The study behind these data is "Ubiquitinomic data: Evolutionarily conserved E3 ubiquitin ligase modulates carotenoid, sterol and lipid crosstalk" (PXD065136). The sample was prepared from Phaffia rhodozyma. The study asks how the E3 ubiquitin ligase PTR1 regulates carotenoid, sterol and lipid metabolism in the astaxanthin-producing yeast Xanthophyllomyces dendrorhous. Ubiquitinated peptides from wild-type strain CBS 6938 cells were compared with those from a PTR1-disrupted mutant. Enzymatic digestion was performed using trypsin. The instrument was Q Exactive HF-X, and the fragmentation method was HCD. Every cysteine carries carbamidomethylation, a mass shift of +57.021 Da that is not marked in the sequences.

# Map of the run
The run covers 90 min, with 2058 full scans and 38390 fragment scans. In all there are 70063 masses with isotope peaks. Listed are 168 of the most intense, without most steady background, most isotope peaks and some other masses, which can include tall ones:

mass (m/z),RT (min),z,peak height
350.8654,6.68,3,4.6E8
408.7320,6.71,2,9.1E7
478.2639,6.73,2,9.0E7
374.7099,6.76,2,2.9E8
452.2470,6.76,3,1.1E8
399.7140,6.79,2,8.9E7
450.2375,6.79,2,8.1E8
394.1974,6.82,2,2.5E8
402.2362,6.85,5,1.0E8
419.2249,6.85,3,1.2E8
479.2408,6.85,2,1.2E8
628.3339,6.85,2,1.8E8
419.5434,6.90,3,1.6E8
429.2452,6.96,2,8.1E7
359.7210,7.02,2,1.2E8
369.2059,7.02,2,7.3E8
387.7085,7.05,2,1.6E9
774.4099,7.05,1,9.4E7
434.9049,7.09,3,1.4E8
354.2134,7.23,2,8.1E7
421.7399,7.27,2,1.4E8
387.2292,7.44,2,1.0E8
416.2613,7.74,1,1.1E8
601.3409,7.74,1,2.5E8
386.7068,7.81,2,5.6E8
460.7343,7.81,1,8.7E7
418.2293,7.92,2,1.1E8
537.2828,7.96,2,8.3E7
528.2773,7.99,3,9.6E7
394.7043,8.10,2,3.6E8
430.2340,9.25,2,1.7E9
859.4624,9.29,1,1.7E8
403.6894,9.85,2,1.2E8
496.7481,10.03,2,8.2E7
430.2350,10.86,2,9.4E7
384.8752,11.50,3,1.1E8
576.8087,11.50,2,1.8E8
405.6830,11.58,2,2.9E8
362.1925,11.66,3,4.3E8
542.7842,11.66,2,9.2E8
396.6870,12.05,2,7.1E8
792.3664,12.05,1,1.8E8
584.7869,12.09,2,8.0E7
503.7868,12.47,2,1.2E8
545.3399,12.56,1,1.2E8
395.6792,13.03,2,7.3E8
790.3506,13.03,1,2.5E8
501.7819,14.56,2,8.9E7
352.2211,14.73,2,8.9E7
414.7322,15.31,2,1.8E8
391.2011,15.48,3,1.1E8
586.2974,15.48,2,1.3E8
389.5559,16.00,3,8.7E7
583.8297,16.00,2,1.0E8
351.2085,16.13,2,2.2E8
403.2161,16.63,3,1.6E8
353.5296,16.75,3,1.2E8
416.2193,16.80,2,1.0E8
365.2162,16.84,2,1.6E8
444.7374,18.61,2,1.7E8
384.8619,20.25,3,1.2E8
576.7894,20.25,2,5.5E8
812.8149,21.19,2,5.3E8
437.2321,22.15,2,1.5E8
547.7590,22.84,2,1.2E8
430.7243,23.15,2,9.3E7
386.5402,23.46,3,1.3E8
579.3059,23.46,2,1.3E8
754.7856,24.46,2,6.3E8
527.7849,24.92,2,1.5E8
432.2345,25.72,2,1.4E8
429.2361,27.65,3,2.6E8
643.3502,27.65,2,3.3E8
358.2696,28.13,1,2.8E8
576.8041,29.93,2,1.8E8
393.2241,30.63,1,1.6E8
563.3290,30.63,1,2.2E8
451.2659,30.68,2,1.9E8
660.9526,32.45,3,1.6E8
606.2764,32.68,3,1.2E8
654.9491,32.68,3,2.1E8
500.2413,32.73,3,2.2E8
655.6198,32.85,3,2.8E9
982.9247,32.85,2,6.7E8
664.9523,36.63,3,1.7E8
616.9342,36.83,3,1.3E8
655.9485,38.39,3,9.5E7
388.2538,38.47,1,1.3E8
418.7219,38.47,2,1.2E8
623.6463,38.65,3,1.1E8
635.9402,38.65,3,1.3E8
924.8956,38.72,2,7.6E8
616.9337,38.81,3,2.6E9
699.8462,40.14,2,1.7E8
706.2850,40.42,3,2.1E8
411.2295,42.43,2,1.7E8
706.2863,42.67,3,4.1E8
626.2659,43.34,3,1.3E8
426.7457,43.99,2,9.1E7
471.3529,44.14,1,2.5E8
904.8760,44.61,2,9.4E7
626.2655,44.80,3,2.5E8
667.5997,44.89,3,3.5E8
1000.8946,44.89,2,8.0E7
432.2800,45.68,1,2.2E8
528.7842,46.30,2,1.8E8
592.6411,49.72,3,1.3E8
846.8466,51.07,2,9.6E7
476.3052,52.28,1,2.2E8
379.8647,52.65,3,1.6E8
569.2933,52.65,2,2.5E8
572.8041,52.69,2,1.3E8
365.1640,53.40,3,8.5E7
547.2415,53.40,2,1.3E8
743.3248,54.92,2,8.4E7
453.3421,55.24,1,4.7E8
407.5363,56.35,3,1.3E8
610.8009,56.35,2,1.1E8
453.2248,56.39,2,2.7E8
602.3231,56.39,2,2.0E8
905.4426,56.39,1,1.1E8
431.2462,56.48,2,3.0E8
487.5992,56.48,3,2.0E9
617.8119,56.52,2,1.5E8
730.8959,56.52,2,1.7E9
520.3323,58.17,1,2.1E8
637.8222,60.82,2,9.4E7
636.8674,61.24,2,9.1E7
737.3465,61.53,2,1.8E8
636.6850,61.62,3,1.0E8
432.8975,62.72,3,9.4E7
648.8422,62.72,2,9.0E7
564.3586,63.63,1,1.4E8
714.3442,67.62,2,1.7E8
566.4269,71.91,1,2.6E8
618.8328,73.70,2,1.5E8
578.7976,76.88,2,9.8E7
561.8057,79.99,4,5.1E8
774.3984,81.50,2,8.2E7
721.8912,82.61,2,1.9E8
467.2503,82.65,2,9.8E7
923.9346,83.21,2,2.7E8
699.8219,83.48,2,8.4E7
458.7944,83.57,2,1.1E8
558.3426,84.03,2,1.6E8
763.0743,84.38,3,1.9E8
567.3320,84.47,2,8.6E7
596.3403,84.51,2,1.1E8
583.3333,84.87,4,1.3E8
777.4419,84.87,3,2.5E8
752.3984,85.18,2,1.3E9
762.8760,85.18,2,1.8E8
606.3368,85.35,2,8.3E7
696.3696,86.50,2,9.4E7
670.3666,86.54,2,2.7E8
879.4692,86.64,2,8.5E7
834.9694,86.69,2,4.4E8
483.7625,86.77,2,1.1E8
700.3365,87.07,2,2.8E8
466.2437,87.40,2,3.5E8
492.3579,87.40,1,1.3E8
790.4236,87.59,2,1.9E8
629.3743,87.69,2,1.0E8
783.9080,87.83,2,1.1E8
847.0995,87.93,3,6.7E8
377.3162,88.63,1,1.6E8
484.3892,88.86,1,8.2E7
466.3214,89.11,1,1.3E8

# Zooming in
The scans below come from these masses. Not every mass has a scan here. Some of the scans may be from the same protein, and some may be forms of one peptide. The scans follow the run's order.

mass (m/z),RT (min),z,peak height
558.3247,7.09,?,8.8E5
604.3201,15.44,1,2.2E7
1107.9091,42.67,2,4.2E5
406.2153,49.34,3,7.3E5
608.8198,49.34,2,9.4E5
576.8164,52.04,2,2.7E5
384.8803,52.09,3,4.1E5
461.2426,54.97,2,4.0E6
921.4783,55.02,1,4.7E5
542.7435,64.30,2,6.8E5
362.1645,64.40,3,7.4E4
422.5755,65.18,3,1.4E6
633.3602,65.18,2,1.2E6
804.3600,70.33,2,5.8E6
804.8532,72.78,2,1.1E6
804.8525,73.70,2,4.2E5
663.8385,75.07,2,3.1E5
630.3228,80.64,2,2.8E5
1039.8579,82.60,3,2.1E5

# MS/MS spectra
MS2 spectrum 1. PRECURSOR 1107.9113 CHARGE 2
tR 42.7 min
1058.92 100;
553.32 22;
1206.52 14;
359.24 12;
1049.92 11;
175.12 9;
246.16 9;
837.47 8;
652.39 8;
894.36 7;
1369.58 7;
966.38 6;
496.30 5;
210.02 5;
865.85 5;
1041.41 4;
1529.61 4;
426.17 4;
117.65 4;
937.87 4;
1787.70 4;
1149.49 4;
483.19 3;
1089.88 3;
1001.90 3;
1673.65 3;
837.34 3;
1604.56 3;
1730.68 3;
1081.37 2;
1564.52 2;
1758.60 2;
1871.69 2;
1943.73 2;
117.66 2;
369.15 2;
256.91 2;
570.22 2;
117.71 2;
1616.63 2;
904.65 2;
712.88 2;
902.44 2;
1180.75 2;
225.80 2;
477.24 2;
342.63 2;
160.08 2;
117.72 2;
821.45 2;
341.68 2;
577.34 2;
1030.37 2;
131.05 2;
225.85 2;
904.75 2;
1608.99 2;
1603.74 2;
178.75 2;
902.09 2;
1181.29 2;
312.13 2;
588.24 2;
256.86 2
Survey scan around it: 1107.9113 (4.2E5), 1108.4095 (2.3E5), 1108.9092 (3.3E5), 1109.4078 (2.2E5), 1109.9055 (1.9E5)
Labelled peaks: -
Proposed peptides: unknown

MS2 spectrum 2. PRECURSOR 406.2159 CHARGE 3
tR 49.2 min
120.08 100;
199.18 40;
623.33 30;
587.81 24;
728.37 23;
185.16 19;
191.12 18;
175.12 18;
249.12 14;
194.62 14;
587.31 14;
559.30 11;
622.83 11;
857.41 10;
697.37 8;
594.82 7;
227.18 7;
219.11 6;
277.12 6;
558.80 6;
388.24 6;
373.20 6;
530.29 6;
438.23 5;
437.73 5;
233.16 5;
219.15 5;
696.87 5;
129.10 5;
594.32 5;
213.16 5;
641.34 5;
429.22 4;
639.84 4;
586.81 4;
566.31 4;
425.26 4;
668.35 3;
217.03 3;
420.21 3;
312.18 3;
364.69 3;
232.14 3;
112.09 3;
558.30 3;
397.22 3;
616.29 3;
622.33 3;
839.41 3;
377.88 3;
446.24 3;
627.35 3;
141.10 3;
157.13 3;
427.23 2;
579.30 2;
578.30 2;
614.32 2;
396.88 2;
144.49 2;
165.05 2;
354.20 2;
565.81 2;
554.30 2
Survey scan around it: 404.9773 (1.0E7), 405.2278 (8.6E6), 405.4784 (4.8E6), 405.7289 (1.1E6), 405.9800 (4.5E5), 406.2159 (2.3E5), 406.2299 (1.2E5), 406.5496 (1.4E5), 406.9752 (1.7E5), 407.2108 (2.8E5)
Labelled peaks:
  175.12 y(1)
  312.18 y(2)
  425.26 y(3)
  554.30 y(4)
  641.34 y(5)
  728.37 y(6)
  364.69 y(6)²⁺
  857.41 y(7)
  213.16 b(2)
  623.33 y(5)-H2O
  839.41 y(7)-H2O
  420.21 y(7)-H2O²⁺
  185.16 a(2)
  249.12 internal-FE-CO
  277.12 internal-FE
  112.09 R-NH3 immonium
  120.08 F immonium
Proposed peptides:
1. IVFESSELHR [0.99]
Protein: Short-chain dehydrogenase (A0A0F7SEF7, Phaffia rhodozyma)

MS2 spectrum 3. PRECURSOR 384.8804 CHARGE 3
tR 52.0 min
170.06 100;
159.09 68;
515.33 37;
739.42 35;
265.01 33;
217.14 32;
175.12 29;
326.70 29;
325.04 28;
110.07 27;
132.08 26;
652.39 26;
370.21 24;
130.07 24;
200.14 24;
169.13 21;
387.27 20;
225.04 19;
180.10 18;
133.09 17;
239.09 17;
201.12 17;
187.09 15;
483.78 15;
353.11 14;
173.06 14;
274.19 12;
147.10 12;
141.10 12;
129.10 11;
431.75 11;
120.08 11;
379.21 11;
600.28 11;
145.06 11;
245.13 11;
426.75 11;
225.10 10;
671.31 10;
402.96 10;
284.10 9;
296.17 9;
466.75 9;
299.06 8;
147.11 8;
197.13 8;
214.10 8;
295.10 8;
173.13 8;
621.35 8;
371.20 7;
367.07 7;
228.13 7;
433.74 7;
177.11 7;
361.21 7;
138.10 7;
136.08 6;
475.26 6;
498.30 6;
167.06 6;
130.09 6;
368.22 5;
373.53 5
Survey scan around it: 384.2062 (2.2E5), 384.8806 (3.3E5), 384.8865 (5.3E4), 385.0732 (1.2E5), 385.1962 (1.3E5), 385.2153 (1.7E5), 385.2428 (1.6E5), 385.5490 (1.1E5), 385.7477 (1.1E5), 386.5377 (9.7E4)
Labelled peaks:
  175.12 y(1)
  274.19 y(2)
  387.27 y(3)
  515.33 y(4)
  652.39 y(5)
  326.70 y(5)²⁺
  739.42 y(6)
  370.21 y(6)²⁺
  426.75 y(7)²⁺
  483.78 y(8)²⁺
  498.30 y(4)-NH3
  361.21 y(6)-H2O²⁺
  475.26 y(8)-NH3²⁺
  284.10 b(2)-NH3
  379.21 parent-NH3³⁺
  110.07 H immonium
  159.09 W immonium
Proposed peptides:
1. WNLSHQIVR [0.99]
Protein: Short-chain dehydrogenase (A0A0F7SEF7, Phaffia rhodozyma)

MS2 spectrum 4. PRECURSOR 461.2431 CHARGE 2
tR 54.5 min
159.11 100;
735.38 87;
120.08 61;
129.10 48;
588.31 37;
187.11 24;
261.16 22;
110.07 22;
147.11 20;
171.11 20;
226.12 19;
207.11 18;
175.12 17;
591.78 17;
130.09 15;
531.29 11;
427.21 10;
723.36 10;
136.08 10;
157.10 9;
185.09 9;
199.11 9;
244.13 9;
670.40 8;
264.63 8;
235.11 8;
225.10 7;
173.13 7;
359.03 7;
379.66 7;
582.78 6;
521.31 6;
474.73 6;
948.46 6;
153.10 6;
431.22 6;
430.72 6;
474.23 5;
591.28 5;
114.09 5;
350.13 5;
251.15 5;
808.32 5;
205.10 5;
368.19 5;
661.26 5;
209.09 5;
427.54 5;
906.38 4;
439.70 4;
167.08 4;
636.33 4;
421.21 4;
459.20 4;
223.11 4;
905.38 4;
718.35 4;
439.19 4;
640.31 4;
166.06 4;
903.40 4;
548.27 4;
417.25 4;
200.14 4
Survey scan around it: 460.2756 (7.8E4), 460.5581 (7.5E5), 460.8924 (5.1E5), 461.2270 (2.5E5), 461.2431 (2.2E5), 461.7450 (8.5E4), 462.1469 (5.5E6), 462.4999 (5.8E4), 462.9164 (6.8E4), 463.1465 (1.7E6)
Labelled peaks:
  175.12 y(1)
  417.25 y(3)
  531.29 y(4)
  588.31 y(5)
  735.38 y(6)
  368.19 y(6)²⁺
  187.11 b(2)
  718.35 y(6)-NH3
  159.11 a(2)
  205.10 internal-FG
  120.08 F immonium
Proposed peptides:
1. SVFGNLER [0.99]
Protein: Short-chain dehydrogenase (A0A0F7SEF7, Phaffia rhodozyma)

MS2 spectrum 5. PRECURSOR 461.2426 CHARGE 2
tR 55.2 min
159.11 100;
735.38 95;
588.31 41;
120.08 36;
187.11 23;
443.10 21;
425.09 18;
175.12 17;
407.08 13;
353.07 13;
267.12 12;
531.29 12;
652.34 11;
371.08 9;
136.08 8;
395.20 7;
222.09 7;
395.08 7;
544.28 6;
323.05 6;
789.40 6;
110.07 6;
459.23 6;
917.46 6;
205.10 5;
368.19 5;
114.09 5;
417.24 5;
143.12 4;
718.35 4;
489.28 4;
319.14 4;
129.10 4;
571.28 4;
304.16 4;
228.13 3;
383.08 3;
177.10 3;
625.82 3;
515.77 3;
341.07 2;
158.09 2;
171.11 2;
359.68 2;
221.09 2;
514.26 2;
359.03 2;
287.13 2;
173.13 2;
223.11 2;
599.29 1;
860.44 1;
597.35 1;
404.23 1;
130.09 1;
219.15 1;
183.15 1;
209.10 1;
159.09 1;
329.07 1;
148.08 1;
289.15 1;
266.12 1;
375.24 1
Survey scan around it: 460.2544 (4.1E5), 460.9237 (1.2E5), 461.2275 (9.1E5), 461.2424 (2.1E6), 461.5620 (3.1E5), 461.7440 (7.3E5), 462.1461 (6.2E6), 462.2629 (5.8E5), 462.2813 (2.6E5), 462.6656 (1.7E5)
Same precursor as scan 4. Shared peaks include scan 4's b(2), y(1), y(3), y(4), y(5), y(6) and y(6)²⁺.
Labelled peaks:
  175.12 y(1)
  304.16 y(2)
  417.24 y(3)
  531.29 y(4)
  588.31 y(5)
  735.38 y(6)
  368.19 y(6)²⁺
  187.11 b(2)
  158.09 y(1)-NH3
  287.13 y(2)-NH3
  514.26 y(4)-NH3
  571.28 y(5)-NH3
  718.35 y(6)-NH3
  359.68 y(6)-NH3²⁺
  159.11 a(2)
  177.10 internal-FG-CO
  205.10 internal-FG
  228.13 internal-NL
  319.14 internal-FGN
  120.08 F immonium
Proposed peptides:
1. SVFGNLER [0.99]
Protein: Short-chain dehydrogenase (A0A0F7SEF7, Phaffia rhodozyma)

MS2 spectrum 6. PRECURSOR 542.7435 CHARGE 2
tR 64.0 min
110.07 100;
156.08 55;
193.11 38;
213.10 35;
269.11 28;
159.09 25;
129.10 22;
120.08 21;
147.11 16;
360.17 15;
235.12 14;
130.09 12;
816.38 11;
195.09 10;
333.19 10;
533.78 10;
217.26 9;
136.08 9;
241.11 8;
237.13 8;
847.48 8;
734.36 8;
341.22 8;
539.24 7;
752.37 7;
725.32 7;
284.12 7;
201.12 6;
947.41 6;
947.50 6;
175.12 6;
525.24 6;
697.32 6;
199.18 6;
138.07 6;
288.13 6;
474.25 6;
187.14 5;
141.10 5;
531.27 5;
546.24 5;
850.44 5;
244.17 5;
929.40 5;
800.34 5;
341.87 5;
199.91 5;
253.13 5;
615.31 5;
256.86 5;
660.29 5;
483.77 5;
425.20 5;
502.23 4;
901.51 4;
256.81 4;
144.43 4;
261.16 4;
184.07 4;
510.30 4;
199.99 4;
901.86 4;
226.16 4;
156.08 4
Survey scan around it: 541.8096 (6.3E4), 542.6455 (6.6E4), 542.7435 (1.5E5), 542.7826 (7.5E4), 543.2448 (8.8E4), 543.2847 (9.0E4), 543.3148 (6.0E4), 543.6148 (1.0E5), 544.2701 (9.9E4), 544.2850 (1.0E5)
Labelled peaks:
  156.08 y(1)
  213.10 y(2)
  360.17 y(3)
  546.24 y(4)
  660.29 y(5)
  816.38 y(7)
  947.41 y(8)
  269.11 b(2)
  425.20 b(4)
  539.24 b(5)
  725.32 b(6)
  929.40 b(8)
  138.07 y(1)-H2O
  195.09 y(2)-H2O
  241.11 a(2)
  697.32 a(6)
  110.07 H immonium
  120.08 F immonium
  159.09 W immonium
Proposed peptides:
1. HMGVNWFGH [0.99]
Protein: Short-chain dehydrogenase (A0A0F7SEF7, Phaffia rhodozyma)

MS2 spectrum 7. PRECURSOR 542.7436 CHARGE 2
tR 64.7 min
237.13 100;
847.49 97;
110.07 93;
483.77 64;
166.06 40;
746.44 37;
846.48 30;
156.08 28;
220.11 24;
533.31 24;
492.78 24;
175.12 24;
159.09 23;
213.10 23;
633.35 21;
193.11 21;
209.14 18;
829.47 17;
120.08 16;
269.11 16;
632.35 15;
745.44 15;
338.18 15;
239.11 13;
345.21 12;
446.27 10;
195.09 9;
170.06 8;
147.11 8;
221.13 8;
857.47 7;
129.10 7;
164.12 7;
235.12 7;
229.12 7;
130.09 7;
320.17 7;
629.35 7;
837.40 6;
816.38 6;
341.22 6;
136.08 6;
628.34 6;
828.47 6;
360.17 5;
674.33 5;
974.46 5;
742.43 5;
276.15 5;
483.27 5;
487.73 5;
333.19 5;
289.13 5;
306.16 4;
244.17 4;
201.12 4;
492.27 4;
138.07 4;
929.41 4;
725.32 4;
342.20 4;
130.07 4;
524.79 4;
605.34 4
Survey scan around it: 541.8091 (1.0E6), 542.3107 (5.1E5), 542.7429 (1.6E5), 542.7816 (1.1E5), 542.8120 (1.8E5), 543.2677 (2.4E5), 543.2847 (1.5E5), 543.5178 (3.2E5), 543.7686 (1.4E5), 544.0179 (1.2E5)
Same precursor as scan 6. The peaks in common include that scan's b(2), b(6), b(8), y(1), y(2), y(3) and y(7).
Labelled peaks:
  156.08 y(1)
  213.10 y(2)
  360.17 y(3)
  816.38 y(7)
  269.11 b(2)
  725.32 b(6)
  929.41 b(8)
  138.07 y(1)-H2O
  195.09 y(2)-H2O
  110.07 H immonium
  120.08 F immonium
  159.09 W immonium
Proposed peptides:
1. HMGVNWFGH [0.60]
2. something unlisted [0.40]
Protein: Short-chain dehydrogenase (A0A0F7SEF7, Phaffia rhodozyma), if the peptide is right

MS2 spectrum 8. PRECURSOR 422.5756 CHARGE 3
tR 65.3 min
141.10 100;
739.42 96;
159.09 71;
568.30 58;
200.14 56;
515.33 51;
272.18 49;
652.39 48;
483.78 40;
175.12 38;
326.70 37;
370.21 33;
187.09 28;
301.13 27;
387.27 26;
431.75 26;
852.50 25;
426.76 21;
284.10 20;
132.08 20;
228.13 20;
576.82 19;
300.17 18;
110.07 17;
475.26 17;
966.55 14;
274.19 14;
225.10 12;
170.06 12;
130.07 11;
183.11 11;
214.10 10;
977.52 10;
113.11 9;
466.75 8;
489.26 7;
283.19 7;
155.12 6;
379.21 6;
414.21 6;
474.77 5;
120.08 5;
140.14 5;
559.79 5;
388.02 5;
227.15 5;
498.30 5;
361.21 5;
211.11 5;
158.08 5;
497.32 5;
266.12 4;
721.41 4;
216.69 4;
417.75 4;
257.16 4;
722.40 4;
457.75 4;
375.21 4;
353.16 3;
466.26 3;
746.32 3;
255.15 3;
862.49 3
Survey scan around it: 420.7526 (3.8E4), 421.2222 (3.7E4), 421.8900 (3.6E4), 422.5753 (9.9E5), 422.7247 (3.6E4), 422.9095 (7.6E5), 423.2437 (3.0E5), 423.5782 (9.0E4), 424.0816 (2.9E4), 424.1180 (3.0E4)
Relative to scan 3, this peptide measures about 113.09 Da heavier. The peaks in common include scan 3's y(3), y(4), y(5), y(5)²⁺, y(6), y(6)²⁺, y(7)²⁺ and y(8)²⁺.
Labelled peaks:
  175.12 y(1)
  274.19 y(2)
  387.27 y(3)
  515.33 y(4)
  652.39 y(5)
  326.70 y(5)²⁺
  739.42 y(6)
  370.21 y(6)²⁺
  852.50 y(7)
  426.76 y(7)²⁺
  966.55 y(8)
  483.78 y(8)²⁺
  576.82 y(9)²⁺
  300.17 b(2)
  414.21 b(3)
  257.16 y(2)-NH3
  497.32 y(4)-H2O
  498.30 y(4)-NH3
  721.41 y(6)-H2O
  722.40 y(6)-NH3
  361.21 y(6)-H2O²⁺
  417.75 y(7)-H2O²⁺
  474.77 y(8)-H2O²⁺
  475.26 y(8)-NH3²⁺
  568.30 y(9)-NH3²⁺
  272.18 a(2)
  200.14 internal-NL-CO
  225.10 internal-SH
  228.13 internal-NL
  266.12 internal-HQ
  301.13 internal-WN
  353.16 internal-SHQ
  379.21 internal-HQI
  110.07 H immonium
  159.09 W immonium
Proposed peptides:
1. LWNLSHQIVR [0.99]
Protein: Short-chain dehydrogenase (A0A0F7SEF7, Phaffia rhodozyma)

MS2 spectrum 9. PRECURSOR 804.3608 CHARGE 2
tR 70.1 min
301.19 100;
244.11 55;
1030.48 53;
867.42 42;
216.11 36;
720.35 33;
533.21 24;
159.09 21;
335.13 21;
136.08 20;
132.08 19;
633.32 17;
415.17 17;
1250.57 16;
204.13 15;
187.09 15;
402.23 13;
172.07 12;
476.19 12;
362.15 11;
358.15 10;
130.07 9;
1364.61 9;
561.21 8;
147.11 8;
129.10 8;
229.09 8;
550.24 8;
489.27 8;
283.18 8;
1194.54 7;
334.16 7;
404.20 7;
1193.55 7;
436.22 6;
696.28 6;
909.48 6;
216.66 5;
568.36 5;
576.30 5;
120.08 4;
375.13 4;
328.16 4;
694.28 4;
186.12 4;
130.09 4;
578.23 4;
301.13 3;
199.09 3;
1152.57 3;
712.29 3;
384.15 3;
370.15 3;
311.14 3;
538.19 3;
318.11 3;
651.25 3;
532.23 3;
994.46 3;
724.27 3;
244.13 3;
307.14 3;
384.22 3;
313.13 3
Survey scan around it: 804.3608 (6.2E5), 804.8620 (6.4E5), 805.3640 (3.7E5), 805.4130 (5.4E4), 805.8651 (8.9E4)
Labelled peaks:
  147.11 y(1)
  204.13 y(2)
  301.19 y(3)
  402.23 y(4)
  489.27 y(5)
  576.30 y(6)
  633.32 y(7)
  720.35 y(8)
  867.42 y(9)
  1030.48 y(10)
  1193.55 y(11)
  1250.57 y(12)
  1364.61 y(13)
  244.11 b(2)
  358.15 b(3)
  415.17 b(4)
  578.23 b(5)
  129.10 y(1)-H2O
  130.09 y(1)-NH3
  186.12 y(2)-H2O
  283.18 y(3)-H2O
  384.22 y(4)-H2O
  561.21 b(5)-NH3
  724.27 b(6)-NH3
  216.11 a(2)
  550.24 a(5)
  172.07 internal-NG
  301.13 internal-WN
  311.14 internal-YF
  335.13 internal-NGY
  384.15 internal-GYY
  120.08 F immonium
  136.08 Y immonium
  159.09 W immonium
Proposed peptides:
1. GWNGYYFSGSSTPGK [0.99]
Protein: Short-chain dehydrogenase (A0A0F7SEF7, Phaffia rhodozyma)

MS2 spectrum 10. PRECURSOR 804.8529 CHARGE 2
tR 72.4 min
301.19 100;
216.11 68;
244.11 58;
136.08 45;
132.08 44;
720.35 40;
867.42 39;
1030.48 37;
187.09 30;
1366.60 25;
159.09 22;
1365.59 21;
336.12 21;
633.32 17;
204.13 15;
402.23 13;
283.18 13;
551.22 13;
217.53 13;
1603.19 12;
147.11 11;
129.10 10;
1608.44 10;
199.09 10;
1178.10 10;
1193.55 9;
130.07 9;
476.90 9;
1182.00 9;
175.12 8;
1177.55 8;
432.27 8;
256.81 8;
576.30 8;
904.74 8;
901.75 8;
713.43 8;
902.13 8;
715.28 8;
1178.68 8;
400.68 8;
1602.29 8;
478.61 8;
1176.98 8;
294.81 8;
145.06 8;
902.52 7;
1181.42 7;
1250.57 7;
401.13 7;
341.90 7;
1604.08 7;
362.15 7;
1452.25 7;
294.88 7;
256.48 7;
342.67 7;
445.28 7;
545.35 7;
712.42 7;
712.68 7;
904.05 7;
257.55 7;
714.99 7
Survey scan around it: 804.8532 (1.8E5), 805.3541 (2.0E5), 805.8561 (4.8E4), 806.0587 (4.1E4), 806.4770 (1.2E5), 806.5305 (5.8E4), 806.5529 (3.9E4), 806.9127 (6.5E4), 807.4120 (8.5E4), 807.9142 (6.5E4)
Compared with scan 9, the neutral mass is about 0.98 Da heavier. The peaks in common include that scan's y(4), y(6), y(7), y(8), y(9), y(10), y(11) and y(12). Shifted by that mass: that scan's y(13) to 1365.59.
Labelled peaks:
  147.11 y(1)
  204.13 y(2)
  301.19 y(3)
  402.23 y(4)
  576.30 y(6)
  633.32 y(7)
  720.35 y(8)
  867.42 y(9)
  1030.48 y(10)
  1193.55 y(11)
  1250.57 y(12)
  1365.59 y(13)
  244.11 b(2)
  129.10 y(1)-H2O
  283.18 y(3)-H2O
  216.11 a(2)
  145.06 internal-SG
  336.12 internal-N[Deamidated]GY
  136.08 Y immonium
  159.09 W immonium
  1366.60 y(13) isotope
Proposed peptides:
1. GWN[Deamidated]GYYFSGSSTPGK [0.90]
Protein: Short-chain dehydrogenase (A0A0F7SEF7, Phaffia rhodozyma)

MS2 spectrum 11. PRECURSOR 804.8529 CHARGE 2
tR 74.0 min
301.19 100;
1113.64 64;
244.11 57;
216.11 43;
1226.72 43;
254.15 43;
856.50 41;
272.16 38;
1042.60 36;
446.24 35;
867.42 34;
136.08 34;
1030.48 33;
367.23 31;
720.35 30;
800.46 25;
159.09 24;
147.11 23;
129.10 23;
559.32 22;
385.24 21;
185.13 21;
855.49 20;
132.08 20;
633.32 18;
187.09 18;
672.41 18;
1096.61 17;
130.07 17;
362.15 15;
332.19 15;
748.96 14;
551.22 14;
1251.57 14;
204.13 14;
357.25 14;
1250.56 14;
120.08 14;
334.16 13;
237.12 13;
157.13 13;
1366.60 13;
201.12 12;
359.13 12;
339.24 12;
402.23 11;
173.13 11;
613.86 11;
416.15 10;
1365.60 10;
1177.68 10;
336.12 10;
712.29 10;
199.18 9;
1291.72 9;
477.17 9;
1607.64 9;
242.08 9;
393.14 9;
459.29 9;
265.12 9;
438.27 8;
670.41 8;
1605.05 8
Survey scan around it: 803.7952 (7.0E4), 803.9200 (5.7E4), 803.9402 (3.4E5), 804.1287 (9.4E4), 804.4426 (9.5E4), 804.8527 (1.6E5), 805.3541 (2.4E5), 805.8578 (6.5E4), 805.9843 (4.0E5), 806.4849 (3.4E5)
The same precursor as scan 10, but 2 min later. Shared peaks include scan 10's y(3), y(4), y(7), y(8), y(9), y(10), y(12) and y(13).
Labelled peaks:
  147.11 y(1)
  204.13 y(2)
  301.19 y(3)
  402.23 y(4)
  633.32 y(7)
  720.35 y(8)
  867.42 y(9)
  1030.48 y(10)
  1250.56 y(12)
  1365.60 y(13)
  244.11 b(2)
  359.13 b(3)
  416.15 b(4)
  129.10 y(1)-H2O
  216.11 a(2)
  336.12 internal-N[Deamidated]GY
  120.08 F immonium
  136.08 Y immonium
  159.09 W immonium
  1251.57 y(12) isotope
  1366.60 y(13) isotope
Proposed peptides:
1. GWN[Deamidated]GYYFSGSSTPGK [0.99]
Protein: Short-chain dehydrogenase (A0A0F7SEF7, Phaffia rhodozyma)

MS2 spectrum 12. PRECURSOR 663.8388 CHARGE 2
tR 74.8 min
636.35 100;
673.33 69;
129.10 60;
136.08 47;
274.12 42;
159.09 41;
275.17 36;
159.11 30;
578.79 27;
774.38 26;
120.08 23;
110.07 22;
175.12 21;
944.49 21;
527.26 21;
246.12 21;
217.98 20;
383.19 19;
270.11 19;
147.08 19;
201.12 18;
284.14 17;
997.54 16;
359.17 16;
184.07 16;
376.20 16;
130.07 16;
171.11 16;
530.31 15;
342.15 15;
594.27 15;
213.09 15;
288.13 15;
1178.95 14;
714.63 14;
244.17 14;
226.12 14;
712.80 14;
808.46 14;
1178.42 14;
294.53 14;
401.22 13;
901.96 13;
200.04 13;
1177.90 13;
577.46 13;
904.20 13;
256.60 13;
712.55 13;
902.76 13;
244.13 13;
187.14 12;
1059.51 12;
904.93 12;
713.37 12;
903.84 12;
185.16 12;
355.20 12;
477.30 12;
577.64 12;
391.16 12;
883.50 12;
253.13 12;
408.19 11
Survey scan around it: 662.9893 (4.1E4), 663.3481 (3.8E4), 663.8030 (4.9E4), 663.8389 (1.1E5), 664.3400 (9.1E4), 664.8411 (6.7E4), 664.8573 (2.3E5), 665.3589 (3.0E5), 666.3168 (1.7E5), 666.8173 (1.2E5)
Labelled peaks:
  147.08 y(1)
  275.17 y(2)
  673.33 y(5)
  774.38 y(6)
  944.49 y(8)
  1059.51 y(9)
  578.79 y(10)²⁺
  171.11 b(2)
  383.19 b(4)
  355.20 a(4)
  270.11 internal-GPD
  527.26 internal-PWDK
  159.09 W immonium
Proposed peptides:
1. LGPDGLTPWDKQ [0.99]
Protein: Short-chain dehydrogenase (A0A0F7SEF7, Phaffia rhodozyma)

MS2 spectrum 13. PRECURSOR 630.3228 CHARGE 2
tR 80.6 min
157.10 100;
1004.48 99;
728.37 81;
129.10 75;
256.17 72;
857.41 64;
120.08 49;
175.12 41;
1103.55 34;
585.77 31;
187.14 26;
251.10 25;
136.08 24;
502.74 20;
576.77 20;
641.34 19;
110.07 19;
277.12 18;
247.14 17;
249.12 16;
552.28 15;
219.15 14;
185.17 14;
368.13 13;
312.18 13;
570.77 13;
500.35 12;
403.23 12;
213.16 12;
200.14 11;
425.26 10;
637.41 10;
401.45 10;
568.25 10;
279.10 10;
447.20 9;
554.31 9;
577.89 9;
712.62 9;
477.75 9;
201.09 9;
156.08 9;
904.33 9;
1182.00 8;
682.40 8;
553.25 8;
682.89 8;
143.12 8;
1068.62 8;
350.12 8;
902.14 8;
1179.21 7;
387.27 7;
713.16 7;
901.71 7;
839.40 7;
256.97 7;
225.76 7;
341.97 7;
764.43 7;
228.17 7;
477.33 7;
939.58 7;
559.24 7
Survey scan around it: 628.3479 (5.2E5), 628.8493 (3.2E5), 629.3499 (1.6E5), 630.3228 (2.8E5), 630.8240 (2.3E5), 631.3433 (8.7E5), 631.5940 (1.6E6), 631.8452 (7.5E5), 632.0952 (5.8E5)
Against scan 2, the neutral mass is about 43.01 Da heavier. Recurring here: that scan's y(1), y(2), y(3), y(4), y(5), y(6) and y(7). Shifted by that mass: scan 2's b(2) to 256.17.
Labelled peaks:
  175.12 y(1)
  312.18 y(2)
  425.26 y(3)
  554.31 y(4)
  641.34 y(5)
  728.37 y(6)
  857.41 y(7)
  1004.48 y(8)
  502.74 y(8)²⁺
  1103.55 y(9)
  552.28 y(9)²⁺
  157.10 b(1)
  256.17 b(2)
  403.23 b(3)
  839.40 y(7)-H2O
  129.10 a(1)
  228.17 a(2)
  219.15 internal-VF-CO
  247.14 internal-VF
  249.12 internal-FE-CO
  277.12 internal-FE
  110.07 H immonium
  120.08 F immonium
Proposed peptides:
1. [Carbamyl]-IVFESSELHR [0.90]
Protein: Short-chain dehydrogenase (A0A0F7SEF7, Phaffia rhodozyma)

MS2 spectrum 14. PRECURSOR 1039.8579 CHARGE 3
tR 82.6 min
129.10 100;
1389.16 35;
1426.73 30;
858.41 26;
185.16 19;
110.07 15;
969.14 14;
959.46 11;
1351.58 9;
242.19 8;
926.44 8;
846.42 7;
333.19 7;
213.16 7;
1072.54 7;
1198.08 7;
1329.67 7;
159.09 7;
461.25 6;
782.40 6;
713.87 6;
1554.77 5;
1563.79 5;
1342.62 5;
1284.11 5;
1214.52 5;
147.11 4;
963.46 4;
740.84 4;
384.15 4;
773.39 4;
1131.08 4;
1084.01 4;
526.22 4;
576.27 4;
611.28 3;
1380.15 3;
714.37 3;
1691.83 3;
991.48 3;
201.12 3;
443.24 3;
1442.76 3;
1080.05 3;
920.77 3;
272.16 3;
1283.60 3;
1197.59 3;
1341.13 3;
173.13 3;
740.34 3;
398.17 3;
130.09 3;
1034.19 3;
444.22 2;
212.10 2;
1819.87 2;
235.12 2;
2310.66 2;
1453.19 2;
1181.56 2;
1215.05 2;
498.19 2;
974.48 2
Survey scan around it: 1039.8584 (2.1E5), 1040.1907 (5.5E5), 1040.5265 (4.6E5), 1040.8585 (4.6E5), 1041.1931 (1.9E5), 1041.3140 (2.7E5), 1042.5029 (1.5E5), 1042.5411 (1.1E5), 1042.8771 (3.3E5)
Labelled peaks:
  147.11 y(1)
  333.19 y(2)
  461.25 y(3)
  576.27 y(4)
  858.41 y(7)
  959.46 y(8)
  1072.54 y(9)
  1329.67 y(12)
  1426.73 y(13)
  713.87 y(13)²⁺
  1563.79 y(14)
  782.40 y(14)²⁺
  1084.01 y(19)²⁺
  1197.59 y(21)²⁺
  1283.60 y(23)²⁺
  1389.16 y(25)²⁺
  926.44 y(25)³⁺
  1453.19 y(26)²⁺
  969.14 y(26)³⁺
  213.16 b(2)
  1554.77 b(14)
  1691.83 b(15)
  846.42 b(15)²⁺
  1080.05 b(20)²⁺
  129.10 y(1)-H2O
  130.09 y(1)-NH3
  443.24 y(3)-H2O
  444.22 y(3)-NH3
  773.39 y(14)-H2O²⁺
  1380.15 y(25)-H2O²⁺
  185.16 a(2)
  1034.19 parent-NH3³⁺
  173.13 internal-TV-CO
  201.12 internal-TV
  212.10 internal-PN
  235.12 internal-HP
  242.19 internal-IK
  384.15 internal-PNGD
  398.17 internal-PGQD
  498.19 internal-PNGDN
  526.22 internal-PGQDQ
  611.28 internal-PNGDNI
  110.07 H immonium
  159.09 W immonium
  1198.08 y(21)²⁺ isotope
  1284.11 y(23)²⁺ isotope
Proposed peptides:
1. VIKPNGDNIWCSAVHPGTVITPGQDQWK [0.99]
Protein: Short-chain dehydrogenase (A0A0F7SEF7, Phaffia rhodozyma)

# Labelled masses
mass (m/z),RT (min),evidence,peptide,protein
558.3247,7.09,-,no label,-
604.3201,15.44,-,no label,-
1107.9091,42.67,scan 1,no label,-
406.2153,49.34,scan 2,IVFESSELHR,Short-chain dehydrogenase (A0A0F7SEF7)
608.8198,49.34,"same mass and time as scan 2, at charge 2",IVFESSELHR,Short-chain dehydrogenase (A0A0F7SEF7)
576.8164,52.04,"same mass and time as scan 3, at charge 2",WNLSHQIVR,Short-chain dehydrogenase (A0A0F7SEF7)
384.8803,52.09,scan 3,WNLSHQIVR,Short-chain dehydrogenase (A0A0F7SEF7)
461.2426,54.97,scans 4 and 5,SVFGNLER,Short-chain dehydrogenase (A0A0F7SEF7)
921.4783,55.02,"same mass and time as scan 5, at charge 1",SVFGNLER,Short-chain dehydrogenase (A0A0F7SEF7)
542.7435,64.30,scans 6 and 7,HMGVNWFGH,Short-chain dehydrogenase (A0A0F7SEF7)
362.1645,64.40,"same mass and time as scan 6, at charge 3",HMGVNWFGH,Short-chain dehydrogenase (A0A0F7SEF7)
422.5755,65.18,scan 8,LWNLSHQIVR,Short-chain dehydrogenase (A0A0F7SEF7)
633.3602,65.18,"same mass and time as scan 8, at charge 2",LWNLSHQIVR,Short-chain dehydrogenase (A0A0F7SEF7)
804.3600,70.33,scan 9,GWNGYYFSGSSTPGK,Short-chain dehydrogenase (A0A0F7SEF7)
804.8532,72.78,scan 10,GWN[Deamidated]GYYFSGSSTPGK,Short-chain dehydrogenase (A0A0F7SEF7)
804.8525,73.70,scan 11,GWN[Deamidated]GYYFSGSSTPGK,Short-chain dehydrogenase (A0A0F7SEF7)
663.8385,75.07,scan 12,LGPDGLTPWDKQ,Short-chain dehydrogenase (A0A0F7SEF7)
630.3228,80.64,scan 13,[Carbamyl]-IVFESSELHR,Short-chain dehydrogenase (A0A0F7SEF7)
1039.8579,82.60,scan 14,VIKPNGDNIWCSAVHPGTVITPGQDQWK,Short-chain dehydrogenase (A0A0F7SEF7)

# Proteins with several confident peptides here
- Scans 2, 3, 4, 5, 6, 8, 9, 10, 11, 12, 13 and 14: 8 peptides of Short-chain dehydrogenase (A0A0F7SEF7, Phaffia rhodozyma). These scans cover residues 89-96, 125-133, 158-167, 211-238, 280-294, 308-317 and 320-331 of its 331 residues. Scan 7 may belong here too.